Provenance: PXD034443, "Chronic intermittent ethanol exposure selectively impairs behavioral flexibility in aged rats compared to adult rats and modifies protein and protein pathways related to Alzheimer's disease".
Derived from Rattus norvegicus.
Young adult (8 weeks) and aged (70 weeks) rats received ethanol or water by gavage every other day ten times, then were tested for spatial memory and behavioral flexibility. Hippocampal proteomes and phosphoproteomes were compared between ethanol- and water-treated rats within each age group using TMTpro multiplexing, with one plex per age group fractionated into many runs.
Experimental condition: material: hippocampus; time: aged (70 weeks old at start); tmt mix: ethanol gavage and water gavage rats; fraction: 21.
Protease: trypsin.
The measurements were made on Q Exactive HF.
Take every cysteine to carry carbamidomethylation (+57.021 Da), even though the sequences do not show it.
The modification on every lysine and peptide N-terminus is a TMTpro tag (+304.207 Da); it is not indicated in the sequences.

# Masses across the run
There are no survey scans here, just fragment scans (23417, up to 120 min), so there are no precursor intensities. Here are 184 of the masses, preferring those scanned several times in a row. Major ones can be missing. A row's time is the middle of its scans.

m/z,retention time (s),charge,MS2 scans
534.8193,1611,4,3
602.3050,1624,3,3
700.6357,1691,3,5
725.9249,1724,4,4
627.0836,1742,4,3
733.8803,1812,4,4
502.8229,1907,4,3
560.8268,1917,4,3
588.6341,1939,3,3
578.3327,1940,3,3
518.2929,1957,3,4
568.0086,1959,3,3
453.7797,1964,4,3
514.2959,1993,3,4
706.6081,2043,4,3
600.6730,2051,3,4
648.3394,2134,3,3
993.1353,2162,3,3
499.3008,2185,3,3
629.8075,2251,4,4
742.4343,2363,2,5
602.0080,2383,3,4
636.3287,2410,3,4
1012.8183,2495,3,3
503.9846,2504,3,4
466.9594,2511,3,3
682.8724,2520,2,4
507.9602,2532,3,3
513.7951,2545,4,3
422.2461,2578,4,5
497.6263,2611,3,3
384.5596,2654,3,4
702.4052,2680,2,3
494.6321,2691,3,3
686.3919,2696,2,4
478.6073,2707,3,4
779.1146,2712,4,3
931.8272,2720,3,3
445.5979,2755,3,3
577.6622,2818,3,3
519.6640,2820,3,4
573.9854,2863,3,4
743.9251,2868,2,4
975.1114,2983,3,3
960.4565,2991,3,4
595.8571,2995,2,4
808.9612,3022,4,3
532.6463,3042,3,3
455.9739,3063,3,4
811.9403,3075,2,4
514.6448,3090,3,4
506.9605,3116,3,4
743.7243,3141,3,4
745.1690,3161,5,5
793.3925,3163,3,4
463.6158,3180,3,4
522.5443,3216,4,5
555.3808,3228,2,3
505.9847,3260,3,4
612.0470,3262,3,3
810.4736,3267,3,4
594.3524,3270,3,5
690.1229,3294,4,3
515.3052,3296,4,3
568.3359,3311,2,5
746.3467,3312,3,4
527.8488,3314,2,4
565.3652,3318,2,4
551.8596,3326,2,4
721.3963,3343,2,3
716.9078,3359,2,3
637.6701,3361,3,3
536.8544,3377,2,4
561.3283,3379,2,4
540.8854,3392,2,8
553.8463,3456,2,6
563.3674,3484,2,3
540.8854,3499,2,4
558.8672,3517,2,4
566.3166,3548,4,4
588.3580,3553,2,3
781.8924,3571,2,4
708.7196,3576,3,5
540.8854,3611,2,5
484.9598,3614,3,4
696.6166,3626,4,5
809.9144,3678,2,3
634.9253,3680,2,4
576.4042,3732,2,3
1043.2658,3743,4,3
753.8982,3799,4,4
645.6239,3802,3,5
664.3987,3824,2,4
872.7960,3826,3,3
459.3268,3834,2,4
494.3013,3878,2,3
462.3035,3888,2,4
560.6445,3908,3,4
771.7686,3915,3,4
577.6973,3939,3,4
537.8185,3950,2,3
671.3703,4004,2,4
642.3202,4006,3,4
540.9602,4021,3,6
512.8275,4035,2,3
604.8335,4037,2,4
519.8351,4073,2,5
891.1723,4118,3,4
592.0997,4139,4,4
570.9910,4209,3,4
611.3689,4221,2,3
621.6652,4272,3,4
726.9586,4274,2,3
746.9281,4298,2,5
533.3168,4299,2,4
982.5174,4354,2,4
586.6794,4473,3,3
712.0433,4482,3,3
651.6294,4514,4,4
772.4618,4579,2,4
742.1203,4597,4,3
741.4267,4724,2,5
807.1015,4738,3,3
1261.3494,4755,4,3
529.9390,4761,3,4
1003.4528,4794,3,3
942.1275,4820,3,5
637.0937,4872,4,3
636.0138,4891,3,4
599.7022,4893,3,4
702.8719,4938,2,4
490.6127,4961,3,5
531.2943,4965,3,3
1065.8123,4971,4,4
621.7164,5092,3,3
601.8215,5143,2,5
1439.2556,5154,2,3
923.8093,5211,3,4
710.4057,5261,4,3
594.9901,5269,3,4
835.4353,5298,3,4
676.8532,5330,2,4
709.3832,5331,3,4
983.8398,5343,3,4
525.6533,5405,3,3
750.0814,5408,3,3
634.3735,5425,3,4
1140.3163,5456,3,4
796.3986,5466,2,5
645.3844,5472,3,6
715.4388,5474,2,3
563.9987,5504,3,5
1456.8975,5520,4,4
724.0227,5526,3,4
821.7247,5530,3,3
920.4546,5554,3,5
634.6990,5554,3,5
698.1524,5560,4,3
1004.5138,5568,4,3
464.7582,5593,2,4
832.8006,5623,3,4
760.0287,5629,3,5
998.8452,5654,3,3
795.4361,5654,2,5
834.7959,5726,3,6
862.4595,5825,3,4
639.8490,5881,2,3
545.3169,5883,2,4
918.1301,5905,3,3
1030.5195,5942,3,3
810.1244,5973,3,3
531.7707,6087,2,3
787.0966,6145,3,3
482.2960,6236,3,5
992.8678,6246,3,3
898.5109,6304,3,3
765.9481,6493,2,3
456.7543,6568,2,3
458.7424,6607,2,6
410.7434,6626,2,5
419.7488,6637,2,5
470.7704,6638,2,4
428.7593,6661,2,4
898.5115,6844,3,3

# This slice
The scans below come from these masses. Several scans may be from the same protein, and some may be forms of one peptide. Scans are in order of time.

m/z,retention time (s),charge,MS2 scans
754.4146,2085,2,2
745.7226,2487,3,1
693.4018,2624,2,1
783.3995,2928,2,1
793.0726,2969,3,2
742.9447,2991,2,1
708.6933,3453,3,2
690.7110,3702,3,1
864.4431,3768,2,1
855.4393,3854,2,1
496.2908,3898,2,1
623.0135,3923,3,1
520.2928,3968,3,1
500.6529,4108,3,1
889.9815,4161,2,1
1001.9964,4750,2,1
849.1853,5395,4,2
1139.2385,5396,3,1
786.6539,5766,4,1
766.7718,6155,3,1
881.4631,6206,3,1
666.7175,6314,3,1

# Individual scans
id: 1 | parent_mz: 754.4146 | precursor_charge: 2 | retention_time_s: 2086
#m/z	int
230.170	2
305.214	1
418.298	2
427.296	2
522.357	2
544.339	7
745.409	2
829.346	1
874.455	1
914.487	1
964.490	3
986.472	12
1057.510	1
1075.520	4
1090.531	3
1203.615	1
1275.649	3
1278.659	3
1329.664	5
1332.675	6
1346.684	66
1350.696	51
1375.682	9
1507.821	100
Shortlist: unassigned

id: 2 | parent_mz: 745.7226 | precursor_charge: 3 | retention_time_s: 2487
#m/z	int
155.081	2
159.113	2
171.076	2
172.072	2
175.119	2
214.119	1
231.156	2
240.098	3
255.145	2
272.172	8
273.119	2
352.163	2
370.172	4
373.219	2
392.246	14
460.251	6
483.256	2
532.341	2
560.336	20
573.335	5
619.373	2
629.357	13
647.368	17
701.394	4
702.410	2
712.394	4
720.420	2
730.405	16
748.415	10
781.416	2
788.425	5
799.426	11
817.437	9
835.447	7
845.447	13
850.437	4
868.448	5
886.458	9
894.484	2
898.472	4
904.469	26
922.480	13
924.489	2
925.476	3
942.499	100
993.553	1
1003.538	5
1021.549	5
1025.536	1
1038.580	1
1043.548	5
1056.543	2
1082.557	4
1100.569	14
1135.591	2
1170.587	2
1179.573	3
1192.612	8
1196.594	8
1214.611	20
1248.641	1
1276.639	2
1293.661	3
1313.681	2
Shortlist: {"SPASTSSVNGTPGSQLSTPR": "99%"}
Protein: Serine/threonine-protein kinase DCLK1 (Dclk1, A0A8I5ZWQ8)
Ions assigned:
y1+	175.119
y2+	272.172
y3+	373.219
y4+	460.251
y5+	573.335
y6+	701.394
y7+	788.425
y8+	845.447
y9+	942.499
y10+	1043.548
y11+	1100.569
y12+	1214.611
y13+	1313.681
b1+	392.246
b3+	560.336
b4+	647.368
b5+	748.415
b6+	835.447
b7+	922.480
b8+	1021.549
b9+	1135.591
b10+	1192.612
b11+	1293.661
y2-NH3+	255.145
y9-H2O+	924.489
y9-NH3+	925.476
y10-H2O+	1025.536
y11-H2O+	1082.557
y12-H2O+	1196.594
b4-H2O+	629.357
b5-H2O+	730.405
b6-H2O+	817.437
b7-H2O+	904.469
b8-H2O+	1003.538
b11-NH3+	1276.639
a3+	532.341
a4+	619.373
a5+	720.420
a7+	894.484
a8+	993.553
int. PG	155.081
int. NG	172.072
int. VN	214.119
int. NGT	273.119
int. NGTP	370.172
int. PGSQL	483.256

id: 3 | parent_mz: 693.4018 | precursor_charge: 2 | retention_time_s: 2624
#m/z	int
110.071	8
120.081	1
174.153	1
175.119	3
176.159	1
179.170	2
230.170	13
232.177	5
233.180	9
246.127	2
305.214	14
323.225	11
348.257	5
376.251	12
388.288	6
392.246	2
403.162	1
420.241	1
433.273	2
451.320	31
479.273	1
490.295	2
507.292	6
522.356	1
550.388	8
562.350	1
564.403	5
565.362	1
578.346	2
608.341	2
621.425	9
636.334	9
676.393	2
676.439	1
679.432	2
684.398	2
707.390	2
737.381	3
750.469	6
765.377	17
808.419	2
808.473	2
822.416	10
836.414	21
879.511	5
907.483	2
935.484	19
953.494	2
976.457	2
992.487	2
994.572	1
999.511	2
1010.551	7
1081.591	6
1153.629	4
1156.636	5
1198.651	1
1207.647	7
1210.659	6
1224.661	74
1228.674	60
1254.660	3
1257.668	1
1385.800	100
Shortlist: {"AMEEAVK": "99%"}
Protein: Coiled-coil domain-containing protein 91 (Ccdc91, Q6AY97)
Ions assigned:
y1+	451.320
y2+	550.388
y3+	621.425
y4+	750.469
y5+	879.511
y6+	1010.551
b1+	376.251
b2+	507.292
b3+	636.334
b4+	765.377
b5+	836.414
b6+	935.484
a1+	348.257
a3+	608.341
a4+	737.381
a5+	808.419
a6+	907.483
precursor-H2O++	684.398
precursor+	1385.800
intact tag	305.214

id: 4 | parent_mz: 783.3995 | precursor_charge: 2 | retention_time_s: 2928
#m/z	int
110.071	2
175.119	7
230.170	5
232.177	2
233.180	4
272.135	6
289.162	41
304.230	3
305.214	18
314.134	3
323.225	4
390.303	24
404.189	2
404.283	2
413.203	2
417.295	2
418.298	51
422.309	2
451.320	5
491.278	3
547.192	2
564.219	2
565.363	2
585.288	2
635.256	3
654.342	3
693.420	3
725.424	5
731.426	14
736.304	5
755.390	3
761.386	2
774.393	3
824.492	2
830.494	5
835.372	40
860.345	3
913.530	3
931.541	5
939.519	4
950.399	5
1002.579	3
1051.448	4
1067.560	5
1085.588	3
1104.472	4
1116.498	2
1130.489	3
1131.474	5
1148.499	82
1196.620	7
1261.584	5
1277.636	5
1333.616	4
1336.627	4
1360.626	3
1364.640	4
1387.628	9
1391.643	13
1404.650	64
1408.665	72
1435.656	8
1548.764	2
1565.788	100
Shortlist: {"LPTDVTACDNR": "99%"}
Protein: NudC domain-containing protein 1 (Nudcd1, A0A9K3Y8F7)
Ions assigned:
y1+	175.119
y2+	289.162
y3+	404.189
y4+	564.219
y5+	635.256
y6+	736.304
y7+	835.372
y8+	950.399
y9+	1051.448
y10+	1148.499
b1+	418.298
b4+	731.426
b5+	830.494
b6+	931.541
b7+	1002.579
b9+	1277.636
y2-NH3+	272.135
y4-NH3+	547.192
y10-H2O+	1130.489
y10-NH3+	1131.474
b6-H2O+	913.530
a1+	390.303
precursor-H2O++	774.393
precursor+	1565.788
int. PTD	314.134
int. PTDV	413.203
int. PTDVTA	585.288
intact tag	305.214

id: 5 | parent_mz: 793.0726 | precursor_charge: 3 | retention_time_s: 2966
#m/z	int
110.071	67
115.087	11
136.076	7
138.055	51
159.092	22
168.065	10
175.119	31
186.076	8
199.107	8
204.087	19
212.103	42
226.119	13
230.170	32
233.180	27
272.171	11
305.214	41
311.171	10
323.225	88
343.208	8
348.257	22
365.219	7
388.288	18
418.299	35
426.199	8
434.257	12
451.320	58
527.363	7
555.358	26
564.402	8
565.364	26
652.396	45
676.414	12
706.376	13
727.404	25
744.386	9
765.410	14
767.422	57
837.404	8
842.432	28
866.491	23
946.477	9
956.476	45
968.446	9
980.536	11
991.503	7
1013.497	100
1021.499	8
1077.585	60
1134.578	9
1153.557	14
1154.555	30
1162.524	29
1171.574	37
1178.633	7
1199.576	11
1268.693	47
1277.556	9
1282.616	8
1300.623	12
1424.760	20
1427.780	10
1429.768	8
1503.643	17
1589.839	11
Shortlist: {"LHGDDNGWTPNVDSNK": "99%"}
Protein: Neuropilin-2 (Nrp2, O35276)
Ions assigned:
y1+	451.320
y2+	565.364
y3+	652.396
y4+	767.422
y5+	866.491
y6+	980.536
y7+	1077.585
y8+	1178.633
b1+	418.299
b2+	555.358
b4+	727.404
b5+	842.432
b6+	956.476
b7+	1013.497
b8+	1199.576
b9+	1300.623
b9-H2O+	1282.616
a2+	527.363
a8+	1171.574
int. TP	199.107
int. PN	212.103
int. PNV	311.171
int. PNVD	426.199
imm. H	110.071
imm. W	159.092
intact tag	305.214

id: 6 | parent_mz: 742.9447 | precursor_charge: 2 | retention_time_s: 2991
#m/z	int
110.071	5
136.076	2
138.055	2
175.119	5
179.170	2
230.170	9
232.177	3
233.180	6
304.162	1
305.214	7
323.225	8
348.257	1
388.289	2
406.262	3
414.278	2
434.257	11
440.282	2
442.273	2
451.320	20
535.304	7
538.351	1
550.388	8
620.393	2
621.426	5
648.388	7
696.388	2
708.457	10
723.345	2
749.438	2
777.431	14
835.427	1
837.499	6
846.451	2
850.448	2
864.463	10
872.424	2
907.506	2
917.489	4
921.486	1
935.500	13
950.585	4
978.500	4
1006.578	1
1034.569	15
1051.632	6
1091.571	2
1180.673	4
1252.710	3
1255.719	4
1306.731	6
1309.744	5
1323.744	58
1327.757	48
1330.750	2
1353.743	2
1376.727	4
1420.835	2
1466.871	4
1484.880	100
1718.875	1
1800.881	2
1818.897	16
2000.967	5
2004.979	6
Shortlist: {"ETLESAVK": "99%"}
Protein: Coiled-coil domain-containing protein 91 (Ccdc91, Q6AY97)
Ions assigned:
y1+	451.320
y2+	550.388
y3+	621.426
y4+	708.457
y5+	837.499
y6+	950.585
y7+	1051.632
b1+	434.257
b2+	535.304
b3+	648.388
b4+	777.431
b5+	864.463
b6+	935.500
b7+	1034.569
b5-H2O+	846.451
b6-H2O+	917.489
a1+	406.262
a3+	620.393
a4+	749.438
a6+	907.506
a7+	1006.578
precursor+	1484.880
intact tag	305.214

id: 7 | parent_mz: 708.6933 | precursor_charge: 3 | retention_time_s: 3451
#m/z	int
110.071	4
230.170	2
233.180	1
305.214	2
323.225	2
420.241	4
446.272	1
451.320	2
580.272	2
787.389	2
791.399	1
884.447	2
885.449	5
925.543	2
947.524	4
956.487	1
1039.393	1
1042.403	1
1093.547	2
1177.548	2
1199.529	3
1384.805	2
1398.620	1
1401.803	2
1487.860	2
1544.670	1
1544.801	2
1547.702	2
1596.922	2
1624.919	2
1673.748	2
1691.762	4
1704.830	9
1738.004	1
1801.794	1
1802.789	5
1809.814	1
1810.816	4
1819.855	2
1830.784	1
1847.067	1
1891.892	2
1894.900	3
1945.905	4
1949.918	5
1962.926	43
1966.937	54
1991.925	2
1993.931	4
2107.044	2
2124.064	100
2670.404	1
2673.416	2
Shortlist: {"DCPSGQLDAAGFQK + a sodium ion in place of a proton (+21.982 Da) (site open)": "40%"}
Protein: Neuronal calcium sensor 1 (Ncs1, P62168), if the peptide is right
Ions assigned:
y1+	451.320
y6+	925.543
y12+	1544.801
y13+	1704.830
b1+	420.241
b2+	580.272
b8+	1199.529
b11+	1398.620
b13+	1673.748
precursor+	2124.064
intact tag	305.214

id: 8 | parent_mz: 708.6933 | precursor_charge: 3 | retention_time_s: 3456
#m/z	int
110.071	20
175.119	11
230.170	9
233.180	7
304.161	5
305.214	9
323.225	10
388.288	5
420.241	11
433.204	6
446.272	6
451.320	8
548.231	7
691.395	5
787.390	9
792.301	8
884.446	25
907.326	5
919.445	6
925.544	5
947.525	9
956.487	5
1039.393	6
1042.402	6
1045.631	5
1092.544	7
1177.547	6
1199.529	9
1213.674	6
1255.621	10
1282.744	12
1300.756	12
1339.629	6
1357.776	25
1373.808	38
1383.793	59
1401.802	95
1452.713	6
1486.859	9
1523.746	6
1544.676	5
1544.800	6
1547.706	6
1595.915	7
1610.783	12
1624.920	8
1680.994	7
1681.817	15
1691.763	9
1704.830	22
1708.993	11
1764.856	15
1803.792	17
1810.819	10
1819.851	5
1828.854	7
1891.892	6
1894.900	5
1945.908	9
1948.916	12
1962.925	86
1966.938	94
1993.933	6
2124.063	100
Shortlist: none found

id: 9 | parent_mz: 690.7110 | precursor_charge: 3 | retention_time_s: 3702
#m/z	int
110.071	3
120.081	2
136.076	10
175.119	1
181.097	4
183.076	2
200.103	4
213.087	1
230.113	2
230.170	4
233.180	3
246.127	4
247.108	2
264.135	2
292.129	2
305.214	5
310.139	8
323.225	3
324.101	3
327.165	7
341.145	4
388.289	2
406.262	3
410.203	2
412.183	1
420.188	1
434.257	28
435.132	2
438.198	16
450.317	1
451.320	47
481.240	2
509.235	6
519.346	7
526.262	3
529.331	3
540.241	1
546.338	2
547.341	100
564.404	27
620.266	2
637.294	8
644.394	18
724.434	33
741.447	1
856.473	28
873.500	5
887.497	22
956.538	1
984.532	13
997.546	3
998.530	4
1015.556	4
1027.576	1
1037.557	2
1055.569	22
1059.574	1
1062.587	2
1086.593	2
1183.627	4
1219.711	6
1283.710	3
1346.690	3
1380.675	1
Shortlist: {"ELPPDQAQYCIK": "99%"}
Protein: Actinin alpha 2 (Actn2, A0A8I6ARF4)
Ions assigned:
y1+	451.320
y2+	564.404
y3+	724.434
y4+	887.497
y5+	1015.556
y6+	1086.593
b1+	434.257
b2+	547.341
b3+	644.394
b4+	741.447
b5+	856.473
b6+	984.532
b7+	1055.569
b8+	1183.627
b9+	1346.690
y5-NH3+	998.530
b2-H2O+	529.331
b7-H2O+	1037.557
a1+	406.262
a2+	519.346
a6+	956.538
a7+	1027.576
int. QA	200.103
int. PD	213.087
int. QY-CO	264.135
int. QY	292.129
int. PPD	310.139
int. YC	324.101
int. PDQ	341.145
int. PDQA	412.183
int. PPDQ	438.198
int. PPDQA	509.235
int. PDQAQ	540.241
int. PPDQAQ	637.294
imm. Y	136.076
intact tag	305.214

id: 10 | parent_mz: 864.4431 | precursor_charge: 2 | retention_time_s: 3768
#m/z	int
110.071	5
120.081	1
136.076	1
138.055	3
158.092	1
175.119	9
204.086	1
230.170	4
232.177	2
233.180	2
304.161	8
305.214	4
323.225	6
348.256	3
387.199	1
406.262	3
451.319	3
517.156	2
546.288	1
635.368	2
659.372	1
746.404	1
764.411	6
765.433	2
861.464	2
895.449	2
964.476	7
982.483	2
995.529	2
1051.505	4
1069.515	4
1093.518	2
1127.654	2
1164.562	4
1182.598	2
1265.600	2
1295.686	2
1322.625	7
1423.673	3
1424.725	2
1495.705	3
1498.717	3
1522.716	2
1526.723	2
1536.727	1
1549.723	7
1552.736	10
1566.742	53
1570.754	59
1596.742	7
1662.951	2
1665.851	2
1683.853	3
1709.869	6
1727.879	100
Shortlist: {"TGTAEMSSILEER": "99%"}
Protein: ATP synthase F(1) complex subunit alpha, mitochondrial (Atp5f1a, P15999)
Ions assigned:
y1+	175.119
y2+	304.161
y4+	546.288
y5+	659.372
y6+	746.404
y8+	964.476
y9+	1093.518
y10+	1164.562
y11+	1265.600
y12+	1322.625
b1+	406.262
b4+	635.368
b5+	764.411
b6+	895.449
b7+	982.483
b8+	1069.515
b9+	1182.598
b10+	1295.686
b11+	1424.725
y1-NH3+	158.092
b8-H2O+	1051.505
precursor+	1727.879
intact tag	305.214

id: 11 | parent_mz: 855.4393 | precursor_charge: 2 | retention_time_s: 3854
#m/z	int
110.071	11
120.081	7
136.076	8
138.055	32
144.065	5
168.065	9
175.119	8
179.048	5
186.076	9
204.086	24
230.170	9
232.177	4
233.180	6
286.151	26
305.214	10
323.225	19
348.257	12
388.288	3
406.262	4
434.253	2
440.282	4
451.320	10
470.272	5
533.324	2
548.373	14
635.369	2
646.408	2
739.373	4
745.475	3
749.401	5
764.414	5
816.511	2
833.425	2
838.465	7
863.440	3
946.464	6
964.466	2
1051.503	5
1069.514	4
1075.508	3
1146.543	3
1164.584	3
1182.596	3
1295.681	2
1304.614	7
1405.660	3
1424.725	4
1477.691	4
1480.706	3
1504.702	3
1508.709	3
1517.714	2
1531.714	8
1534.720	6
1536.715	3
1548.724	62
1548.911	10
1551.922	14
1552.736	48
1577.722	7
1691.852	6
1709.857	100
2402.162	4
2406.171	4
Shortlist: {"TGTAEMSSILEE(-18.01)R": "40%"}
Protein: ATP synthase F(1) complex subunit alpha, mitochondrial (Atp5f1a, P15999), if the peptide is right
Ions assigned:
y1+	175.119
y2+	286.151
y8+	946.464
y9+	1075.508
y10+	1146.543
y12+	1304.614
b1+	406.262
b4+	635.369
b5+	764.414
b8+	1069.514
b9+	1182.596
b10+	1295.681
b11+	1424.725
b7-H2O+	964.466
b8-H2O+	1051.503
b9-H2O+	1164.584
precursor+	1709.857
intact tag	305.214

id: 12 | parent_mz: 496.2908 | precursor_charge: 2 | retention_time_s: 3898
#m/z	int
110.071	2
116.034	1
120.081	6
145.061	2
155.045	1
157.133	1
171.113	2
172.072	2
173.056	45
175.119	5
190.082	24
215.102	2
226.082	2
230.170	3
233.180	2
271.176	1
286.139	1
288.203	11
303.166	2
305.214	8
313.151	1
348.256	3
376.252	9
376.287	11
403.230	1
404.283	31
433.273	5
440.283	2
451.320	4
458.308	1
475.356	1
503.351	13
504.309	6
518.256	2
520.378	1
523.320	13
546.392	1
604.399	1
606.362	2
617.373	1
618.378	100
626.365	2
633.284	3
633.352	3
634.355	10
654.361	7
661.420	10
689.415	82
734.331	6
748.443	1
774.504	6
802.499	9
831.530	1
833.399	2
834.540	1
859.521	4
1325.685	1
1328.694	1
Shortlist: {"VVDALGN": "99%"}
Protein: ATP synthase F(1) complex subunit alpha, mitochondrial (Atp5f1a, P15999)
Ions assigned:
y2+	190.082
y3+	303.166
b1+	404.283
b2+	503.351
b3+	618.378
b4+	689.415
b5+	802.499
b6+	859.521
y1-NH3+	116.034
y2-H2O+	172.072
y2-NH3+	173.056
y3-NH3+	286.139
a1+	376.287
a2+	475.356
a4+	661.420
a5+	774.504
a6+	831.530
int. LG	171.113
int. VD	215.102
intact tag	305.214

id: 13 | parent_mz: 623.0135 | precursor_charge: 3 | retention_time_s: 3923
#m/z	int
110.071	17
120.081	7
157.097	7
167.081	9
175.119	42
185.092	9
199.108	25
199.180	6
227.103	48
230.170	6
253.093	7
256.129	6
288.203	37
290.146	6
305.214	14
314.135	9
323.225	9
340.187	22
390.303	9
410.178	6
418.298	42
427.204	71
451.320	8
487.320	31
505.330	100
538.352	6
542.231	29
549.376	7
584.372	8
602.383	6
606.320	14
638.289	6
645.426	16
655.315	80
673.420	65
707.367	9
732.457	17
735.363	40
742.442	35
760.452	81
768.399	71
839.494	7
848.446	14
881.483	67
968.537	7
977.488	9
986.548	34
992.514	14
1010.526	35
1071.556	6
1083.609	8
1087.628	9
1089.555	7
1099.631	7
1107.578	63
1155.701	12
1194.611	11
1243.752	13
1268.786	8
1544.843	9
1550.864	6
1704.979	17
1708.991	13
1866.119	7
Shortlist: {"LSPASPELILDHDR": "99%"}
Protein: Coiled-coil domain-containing protein 91 (Ccdc91, Q6AY97)
Ions assigned:
y1+	175.119
y2+	290.146
y3+	427.204
y4+	542.231
y5+	655.315
y6+	768.399
y7+	881.483
y8+	1010.526
y9+	1107.578
y10+	1194.611
b1+	418.298
b2+	505.330
b3+	602.383
b4+	673.420
b5+	760.452
b7+	986.548
b8+	1099.631
y3-NH3+	410.178
y5-NH3+	638.289
y8-H2O+	992.514
b2-H2O+	487.320
b3-H2O+	584.372
b5-H2O+	742.442
b6-H2O+	839.494
b7-H2O+	968.537
a1+	390.303
a4+	645.426
a5+	732.457
int. SP-CO	157.097
int. SP-H2O	167.081
int. SP	185.092
int. PE-CO	199.108
int. PE	227.103
int. DH	253.093
int. SPA	256.129
int. SPE	314.135
int. PEL	340.187
imm. H	110.071
intact tag	305.214

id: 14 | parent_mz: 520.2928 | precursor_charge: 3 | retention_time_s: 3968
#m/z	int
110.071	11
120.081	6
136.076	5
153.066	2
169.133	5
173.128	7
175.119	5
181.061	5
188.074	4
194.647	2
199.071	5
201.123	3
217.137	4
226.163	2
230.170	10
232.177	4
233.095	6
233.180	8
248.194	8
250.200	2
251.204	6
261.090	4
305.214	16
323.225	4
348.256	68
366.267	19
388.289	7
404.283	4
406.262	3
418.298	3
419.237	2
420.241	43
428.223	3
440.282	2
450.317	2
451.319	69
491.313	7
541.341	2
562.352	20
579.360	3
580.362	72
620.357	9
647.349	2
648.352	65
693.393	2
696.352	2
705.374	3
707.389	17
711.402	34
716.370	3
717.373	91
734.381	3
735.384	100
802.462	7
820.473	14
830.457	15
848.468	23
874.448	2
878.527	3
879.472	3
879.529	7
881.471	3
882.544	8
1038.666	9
Shortlist: {"DVESLMEK": "99%"}
Protein: Coiled-coil domain-containing protein 91 (Ccdc91, Q6AY97)
Ions assigned:
y1+	451.319
y1++	226.163
y2+	580.362
y3+	711.402
b1+	420.241
b3+	648.352
b4+	735.384
b5+	848.468
y2-H2O+	562.352
y3-H2O+	693.393
b4-H2O+	717.373
b5-H2O+	830.457
a2+	491.313
a3+	620.357
a4+	707.389
a5+	820.473
int. SL-CO	173.128
int. SL	201.123
int. ME-CO	233.095
int. ME	261.090
intact tag	305.214

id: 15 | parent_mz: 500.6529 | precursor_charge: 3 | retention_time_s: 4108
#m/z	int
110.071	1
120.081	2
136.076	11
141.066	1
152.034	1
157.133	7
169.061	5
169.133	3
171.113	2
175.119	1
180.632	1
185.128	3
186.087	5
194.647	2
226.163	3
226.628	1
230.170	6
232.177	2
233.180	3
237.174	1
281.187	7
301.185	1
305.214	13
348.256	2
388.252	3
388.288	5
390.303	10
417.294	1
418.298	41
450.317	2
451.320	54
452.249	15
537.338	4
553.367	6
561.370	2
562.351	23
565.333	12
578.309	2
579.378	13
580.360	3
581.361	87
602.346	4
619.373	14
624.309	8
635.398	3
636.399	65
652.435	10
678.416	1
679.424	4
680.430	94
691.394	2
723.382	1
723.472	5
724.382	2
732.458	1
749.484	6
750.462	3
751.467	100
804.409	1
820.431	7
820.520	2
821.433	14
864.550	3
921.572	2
Shortlist: {"IYVAIGQK": "99%"}
Protein: ATP synthase F(1) complex subunit alpha, mitochondrial (Atp5f1a, P15999)
Ions assigned:
y1+	451.320
y1++	226.163
y2+	579.378
y3+	636.399
y4+	749.484
y5+	820.520
b1+	418.298
b2+	581.361
b3+	680.430
b4+	751.467
b5+	864.550
b6+	921.572
y2-H2O+	561.370
y2-NH3+	562.351
y3-NH3+	619.373
y4-NH3+	732.458
a1+	390.303
a2+	553.367
a3+	652.435
a4+	723.472
int. AI-CO	157.133
int. VA	171.113
int. AI	185.128
int. GQ	186.087
imm. Y	136.076
intact tag	305.214

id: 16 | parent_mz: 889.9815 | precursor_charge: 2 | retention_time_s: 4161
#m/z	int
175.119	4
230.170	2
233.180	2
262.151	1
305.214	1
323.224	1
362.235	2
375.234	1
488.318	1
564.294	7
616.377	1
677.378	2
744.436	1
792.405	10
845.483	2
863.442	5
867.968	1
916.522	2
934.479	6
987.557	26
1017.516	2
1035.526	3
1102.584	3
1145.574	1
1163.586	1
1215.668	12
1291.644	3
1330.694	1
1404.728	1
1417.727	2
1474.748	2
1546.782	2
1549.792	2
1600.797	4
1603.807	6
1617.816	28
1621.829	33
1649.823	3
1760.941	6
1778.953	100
Shortlist: {"GSDLDAATQQLLSR": "99%"}
Protein: ATP synthase F(1) complex subunit alpha, mitochondrial (Atp5f1a, P15999)
Ions assigned:
y1+	175.119
y2+	262.151
y3+	375.234
y4+	488.318
y5+	616.377
y6+	744.436
y7+	845.483
y8+	916.522
y9+	987.557
y10+	1102.584
y11+	1215.668
y12+	1330.694
y13+	1417.727
b1+	362.235
b3+	564.294
b4+	677.378
b5+	792.405
b6+	863.442
b7+	934.479
b8+	1035.526
b9+	1163.586
b10+	1291.644
b11+	1404.728
b8-H2O+	1017.516
b9-H2O+	1145.574
precursor+	1778.953
intact tag	305.214

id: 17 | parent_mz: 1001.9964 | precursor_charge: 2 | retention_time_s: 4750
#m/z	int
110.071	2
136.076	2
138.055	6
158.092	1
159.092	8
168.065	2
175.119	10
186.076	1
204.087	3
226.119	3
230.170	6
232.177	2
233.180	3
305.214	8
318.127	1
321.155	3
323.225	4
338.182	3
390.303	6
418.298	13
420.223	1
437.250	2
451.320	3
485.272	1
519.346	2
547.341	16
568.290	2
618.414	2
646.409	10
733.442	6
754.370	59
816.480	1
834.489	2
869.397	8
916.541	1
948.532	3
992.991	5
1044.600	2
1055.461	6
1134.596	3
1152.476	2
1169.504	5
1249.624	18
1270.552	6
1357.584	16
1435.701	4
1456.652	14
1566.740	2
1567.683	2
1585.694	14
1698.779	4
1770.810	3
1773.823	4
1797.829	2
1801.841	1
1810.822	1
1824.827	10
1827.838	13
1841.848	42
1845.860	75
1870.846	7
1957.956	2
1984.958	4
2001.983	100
Shortlist: {"LEVSTNGEDWMVYR": "99%"}
Protein: Neuropilin-2 (Nrp2, O35276)
Ions assigned:
y1+	175.119
y2+	338.182
y3+	437.250
y4+	568.290
y5+	754.370
y6+	869.397
y8+	1055.461
y9+	1169.504
y10+	1270.552
y11+	1357.584
y12+	1456.652
y13+	1585.694
b1+	418.298
b2+	547.341
b3+	646.409
b4+	733.442
b5+	834.489
b6+	948.532
b8+	1134.596
b9+	1249.624
b10+	1435.701
b11+	1566.740
y1-NH3+	158.092
y2-NH3+	321.155
y3-NH3+	420.223
y9-NH3+	1152.476
y13-H2O+	1567.683
b5-H2O+	816.480
a1+	390.303
a2+	519.346
a3+	618.414
precursor-H2O++	992.991
int. WM	318.127
imm. Y	136.076
imm. W	159.092
intact tag	305.214

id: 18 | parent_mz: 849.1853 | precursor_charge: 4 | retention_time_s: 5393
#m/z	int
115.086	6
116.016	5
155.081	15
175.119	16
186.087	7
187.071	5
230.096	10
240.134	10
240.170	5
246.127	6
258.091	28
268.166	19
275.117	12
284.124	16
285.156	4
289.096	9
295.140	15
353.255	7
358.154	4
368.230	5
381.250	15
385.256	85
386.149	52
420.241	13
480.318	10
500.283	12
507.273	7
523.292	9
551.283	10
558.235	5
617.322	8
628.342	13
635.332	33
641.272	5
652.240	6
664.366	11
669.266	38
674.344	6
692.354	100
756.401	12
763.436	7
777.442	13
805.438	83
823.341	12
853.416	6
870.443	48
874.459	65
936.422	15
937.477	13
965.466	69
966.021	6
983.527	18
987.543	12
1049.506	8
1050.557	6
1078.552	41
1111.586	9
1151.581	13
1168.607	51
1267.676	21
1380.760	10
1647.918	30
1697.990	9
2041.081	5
Shortlist: {"DSQGLCIPCQPGEPGLLVGQINQQDPLR": "99%"}
Protein: Long-chain fatty acid transport protein 1 (Slc27a1, P97849)
Ions assigned:
y1+	175.119
y3+	385.256
y4+	500.283
y5+	628.342
y6+	756.401
y7+	870.443
y8+	983.527
y9+	1111.586
y10+	1168.607
y11+	1267.676
y12+	1380.760
y15+	1647.918
y18++	966.021
b1+	420.241
b2+	507.273
b3+	635.332
b4+	692.354
b5+	805.438
b6+	965.466
b7+	1078.552
y3-NH3+	368.230
y7-NH3+	853.416
y10-NH3+	1151.581
y19-H2O+	2041.081
b3-H2O+	617.322
b4-H2O+	674.344
a5+	777.442
a6+	937.477
a7+	1050.557
int. PG	155.081
int. QG	186.087
int. GE	187.071
int. PC-CO	230.096
int. PC	258.091
int. PGL	268.166
int. PGE	284.124
int. VGQ	285.156
int. CQ	289.096
int. PGLL	381.250
int. PCQ	386.149
int. PGLLV	480.318
int. PGEPGL	551.283
int. PCQPGE	669.266

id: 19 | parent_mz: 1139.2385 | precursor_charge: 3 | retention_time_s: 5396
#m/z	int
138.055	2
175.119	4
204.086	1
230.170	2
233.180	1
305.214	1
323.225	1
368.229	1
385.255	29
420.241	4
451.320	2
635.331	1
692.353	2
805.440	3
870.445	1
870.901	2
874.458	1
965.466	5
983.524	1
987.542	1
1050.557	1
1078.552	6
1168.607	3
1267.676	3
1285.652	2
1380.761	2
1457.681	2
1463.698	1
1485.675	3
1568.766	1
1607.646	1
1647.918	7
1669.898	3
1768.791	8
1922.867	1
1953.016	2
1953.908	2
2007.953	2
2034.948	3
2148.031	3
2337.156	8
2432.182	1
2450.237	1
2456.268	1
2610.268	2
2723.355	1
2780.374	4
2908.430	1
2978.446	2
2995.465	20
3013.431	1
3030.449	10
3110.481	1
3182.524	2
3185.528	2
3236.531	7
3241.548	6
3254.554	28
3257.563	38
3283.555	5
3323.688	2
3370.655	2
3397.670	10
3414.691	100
Compared with scan 18, this peptide measures about 21.98 Da heavier. The peaks in common include scan 18's y1+, y3+, y7+, y8+, y10+, y11+, y12+ and y15+.
Shortlist: {"DSQGLCIPCQPGEPGLLVGQINQQDPLR + a sodium ion in place of a proton (+21.982 Da) (site open)": "90%"}
Protein: Long-chain fatty acid transport protein 1 (Slc27a1, P97849)
Ions assigned:
y1+	175.119
y3+	385.255
y7+	870.445
y8+	983.524
y10+	1168.607
y11+	1267.676
y12+	1380.761
y15+	1647.918
y18+	1953.016
b1+	420.241
b3+	635.331
b4+	692.353
b5+	805.440
b6+	965.466
b7+	1078.552
b10+	1463.698
b13+	1768.791
b15+	1922.867
y3-NH3+	368.229
y27-H2O+	2978.446
b25-H2O+	3013.431
b26-H2O+	3110.481
a7+	1050.557
intact tag	305.214

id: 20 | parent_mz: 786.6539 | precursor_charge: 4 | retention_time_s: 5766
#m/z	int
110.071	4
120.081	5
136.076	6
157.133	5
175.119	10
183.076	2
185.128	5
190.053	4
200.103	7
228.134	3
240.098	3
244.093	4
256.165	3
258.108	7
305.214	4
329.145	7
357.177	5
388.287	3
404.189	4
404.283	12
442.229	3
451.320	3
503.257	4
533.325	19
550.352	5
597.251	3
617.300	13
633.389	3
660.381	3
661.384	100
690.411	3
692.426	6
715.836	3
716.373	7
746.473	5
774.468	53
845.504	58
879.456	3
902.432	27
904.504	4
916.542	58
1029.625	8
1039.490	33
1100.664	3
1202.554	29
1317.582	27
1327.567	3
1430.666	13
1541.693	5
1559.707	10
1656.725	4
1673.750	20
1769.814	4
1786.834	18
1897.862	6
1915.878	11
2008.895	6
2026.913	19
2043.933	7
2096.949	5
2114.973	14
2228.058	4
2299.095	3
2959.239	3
Shortlist: {"VEQIAAIAQELNELDYHDAVNVNDR": "99%"}
Protein: Actinin alpha 2 (Actn2, A0A8I6ARF4)
Ions assigned:
y1+	175.119
y3+	404.189
y4+	503.257
y5+	617.300
y6+	716.373
y8+	902.432
y9+	1039.490
y10+	1202.554
y11+	1317.582
y12+	1430.666
y12++	715.836
y13+	1559.707
y14+	1673.750
y15+	1786.834
y16+	1915.878
y17+	2043.933
y18+	2114.973
y19+	2228.058
y20+	2299.095
b1+	404.283
b2+	533.325
b3+	661.384
b4+	774.468
b5+	845.504
b6+	916.542
b7+	1029.625
b8+	1100.664
y13-H2O+	1541.693
y14-NH3+	1656.725
y15-NH3+	1769.814
y16-H2O+	1897.862
y17-NH3+	2026.913
y18-H2O+	2096.949
a3+	633.389
a4+	746.473
int. IA-CO	157.133
int. IA	185.128
int. AQ	200.103
int. LN	228.134
int. EQ-H2O	240.098
int. NE	244.093
int. IAA	256.165
int. EQ	258.108
int. AQE	329.145
int. ELN	357.177
int. EQIA	442.229
imm. H	110.071
imm. Y	136.076
intact tag	305.214

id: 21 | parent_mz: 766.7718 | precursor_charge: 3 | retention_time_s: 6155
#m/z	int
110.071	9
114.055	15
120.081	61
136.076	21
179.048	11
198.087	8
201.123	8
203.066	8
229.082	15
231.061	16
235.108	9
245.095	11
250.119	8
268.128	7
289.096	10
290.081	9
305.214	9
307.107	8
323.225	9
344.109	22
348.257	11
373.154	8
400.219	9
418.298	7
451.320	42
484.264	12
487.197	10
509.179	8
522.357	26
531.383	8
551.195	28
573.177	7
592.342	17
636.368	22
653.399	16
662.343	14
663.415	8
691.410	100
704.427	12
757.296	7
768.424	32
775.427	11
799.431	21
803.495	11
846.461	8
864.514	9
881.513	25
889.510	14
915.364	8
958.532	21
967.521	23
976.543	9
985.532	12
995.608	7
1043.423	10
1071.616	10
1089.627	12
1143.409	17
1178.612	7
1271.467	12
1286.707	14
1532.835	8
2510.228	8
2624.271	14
Shortlist: {"TWVPTSLQSLIDMAK": "99%"}
Protein: Tuftelin-interacting protein 11 (Tfip11, Q5U2Y6)
Ions assigned:
y1+	451.320
y2+	522.357
y3+	653.399
y4+	768.424
y5+	881.513
b2+	592.342
b3+	691.410
b5+	889.510
b6+	976.543
b7+	1089.627
y3-NH3+	636.368
b6-H2O+	958.532
b7-H2O+	1071.616
b9-H2O+	1286.707
a3+	663.415
intact tag	305.214

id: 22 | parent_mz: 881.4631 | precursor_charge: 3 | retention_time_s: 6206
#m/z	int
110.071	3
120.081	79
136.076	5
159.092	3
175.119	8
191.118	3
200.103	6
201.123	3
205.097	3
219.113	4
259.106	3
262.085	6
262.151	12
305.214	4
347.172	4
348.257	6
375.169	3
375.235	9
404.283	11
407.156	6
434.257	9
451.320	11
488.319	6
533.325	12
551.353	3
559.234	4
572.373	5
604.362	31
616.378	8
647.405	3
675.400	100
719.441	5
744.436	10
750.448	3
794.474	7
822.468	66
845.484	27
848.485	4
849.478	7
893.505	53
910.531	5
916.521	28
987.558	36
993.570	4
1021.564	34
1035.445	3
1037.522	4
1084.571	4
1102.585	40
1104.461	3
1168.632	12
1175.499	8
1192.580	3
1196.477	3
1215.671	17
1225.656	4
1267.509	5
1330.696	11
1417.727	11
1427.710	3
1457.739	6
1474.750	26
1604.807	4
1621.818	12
Compared with scan 16, this peptide measures about 863.42 Da heavier. The peaks in common include scan 16's y6+, y7+, y8+, y9+, y10+, y11+, y12+ and y13+. Shifted by that mass: scan 16's b1+ to 1225.656 (b9+ here), b3+ to 1427.710 (b11+ here).
Shortlist: {"EVAAFAQFGSDLDAATQQLLSR": "99%"}
Protein: ATP synthase F(1) complex subunit alpha, mitochondrial (Atp5f1a, P15999)
Ions assigned:
y1+	175.119
y2+	262.151
y3+	375.235
y4+	488.319
y5+	616.378
y6+	744.436
y7+	845.484
y8+	916.521
y9+	987.558
y10+	1102.585
y11+	1215.671
y12+	1330.696
y13+	1417.727
y14+	1474.750
y15+	1621.818
b1+	434.257
b2+	533.325
b3+	604.362
b4+	675.400
b5+	822.468
b6+	893.505
b7+	1021.564
b8+	1168.632
b9+	1225.656
b11+	1427.710
y10-H2O+	1084.571
a4+	647.405
a5+	794.474
a7+	993.570
int. AF-CO	191.118
int. AQ	200.103
int. LS	201.123
int. FG	205.097
int. AF	219.113
int. FAQ	347.172
int. FGSD	407.156
imm. F	120.081
intact tag	305.214

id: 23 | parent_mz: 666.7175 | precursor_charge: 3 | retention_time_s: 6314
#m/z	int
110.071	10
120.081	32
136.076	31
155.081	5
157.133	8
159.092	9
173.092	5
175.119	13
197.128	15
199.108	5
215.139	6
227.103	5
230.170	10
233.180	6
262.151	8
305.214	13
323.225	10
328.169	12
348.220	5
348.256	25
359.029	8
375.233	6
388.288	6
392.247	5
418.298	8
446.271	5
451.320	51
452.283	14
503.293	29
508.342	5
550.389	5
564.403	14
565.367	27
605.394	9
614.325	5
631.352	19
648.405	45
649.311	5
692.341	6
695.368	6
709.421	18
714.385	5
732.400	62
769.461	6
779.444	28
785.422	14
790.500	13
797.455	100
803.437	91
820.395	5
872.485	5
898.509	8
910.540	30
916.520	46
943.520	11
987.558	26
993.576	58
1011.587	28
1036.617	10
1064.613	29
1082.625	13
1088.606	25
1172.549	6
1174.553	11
Shortlist: {"FLTMLTAIATQGAISR": "99%"}
Protein: Neuropilin-2 (Nrp2, O35276)
Ions assigned:
y1+	175.119
y2+	262.151
y3+	375.233
y4+	446.271
y5+	503.293
y6+	631.352
y7+	732.400
y8+	803.437
y9+	916.520
y10+	987.558
y11+	1088.606
b1+	452.283
b2+	565.367
b4+	797.455
b5+	910.540
b6+	1011.587
b7+	1082.625
y6-NH3+	614.325
y7-H2O+	714.385
y8-H2O+	785.422
y9-H2O+	898.509
b3-H2O+	648.405
b4-H2O+	779.444
b6-H2O+	993.576
b7-H2O+	1064.613
a4+	769.461
int. TA-H2O	155.081
int. TA	173.092
int. LT-H2O	197.128
int. LT	215.139
imm. F	120.081
intact tag	305.214

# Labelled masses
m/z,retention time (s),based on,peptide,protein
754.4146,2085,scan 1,unassigned,-
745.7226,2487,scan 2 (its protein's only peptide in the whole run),SPASTSSVNGTPGSQLSTPR,Dclk1 (rests on one peptide)
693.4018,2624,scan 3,AMEEAVK,Ccdc91
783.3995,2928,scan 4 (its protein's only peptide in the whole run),LPTDVTACDNR,Nudcd1 (rests on one peptide)
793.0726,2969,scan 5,LHGDDNGWTPNVDSNK,Nrp2
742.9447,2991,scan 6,ETLESAVK,Ccdc91
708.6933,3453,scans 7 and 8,"DCPSGQLDAAGFQK, carrying a sodium ion in place of a proton (+21.982 Da) at an undetermined site (only a guess)","Ncs1, if the peptide is right"
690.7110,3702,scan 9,ELPPDQAQYCIK,Actn2
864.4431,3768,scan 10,TGTAEMSSILEER,Atp5f1a
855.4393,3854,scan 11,TGTAEMSSILEE(-18.01)R (only a guess),"Atp5f1a, if the peptide is right"
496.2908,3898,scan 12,VVDALGN,Atp5f1a
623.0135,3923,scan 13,LSPASPELILDHDR,Ccdc91
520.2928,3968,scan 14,DVESLMEK,Ccdc91
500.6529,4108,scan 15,IYVAIGQK,Atp5f1a
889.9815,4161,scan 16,GSDLDAATQQLLSR,Atp5f1a
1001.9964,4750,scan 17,LEVSTNGEDWMVYR,Nrp2
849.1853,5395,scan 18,DSQGLCIPCQPGEPGLLVGQINQQDPLR,Slc27a1
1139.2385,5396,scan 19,DSQGLCIPCQPGEPGLLVGQINQQDPLR + a sodium ion in place of a proton (+21.982 Da) (site open),Slc27a1
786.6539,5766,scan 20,VEQIAAIAQELNELDYHDAVNVNDR,Actn2
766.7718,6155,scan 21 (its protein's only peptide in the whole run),TWVPTSLQSLIDMAK,Tfip11 (rests on one peptide)
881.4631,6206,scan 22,EVAAFAQFGSDLDAATQQLLSR,Atp5f1a
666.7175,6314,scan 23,FLTMLTAIATQGAISR,Nrp2

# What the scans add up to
- Scans 3, 6, 13 and 14: 4 peptides of Coiled-coil domain-containing protein 91 (Ccdc91, Q6AY97). These scans cover residues 42-55, 159-166, 302-309 and 385-391 of its 442 residues.
- Scans 5, 17 and 23: 3 peptides of Neuropilin-2 (Nrp2, O35276). These scans cover residues 311-326, 335-350 and 363-376 of its 925 residues.
- Scans 9 and 20: 2 peptides of Actinin alpha 2 (Actn2, A0A8I6ARF4). These scans cover residues 532-556 and 927-938 of its 968 residues.
- Scans 10, 12, 15, 16 and 22: 5 peptides of ATP synthase F(1) complex subunit alpha, mitochondrial (Atp5f1a, P15999). These scans cover residues 46-58, 150-156, 245-252 and 442-463 of its 553 residues. Scan 11 may belong here too.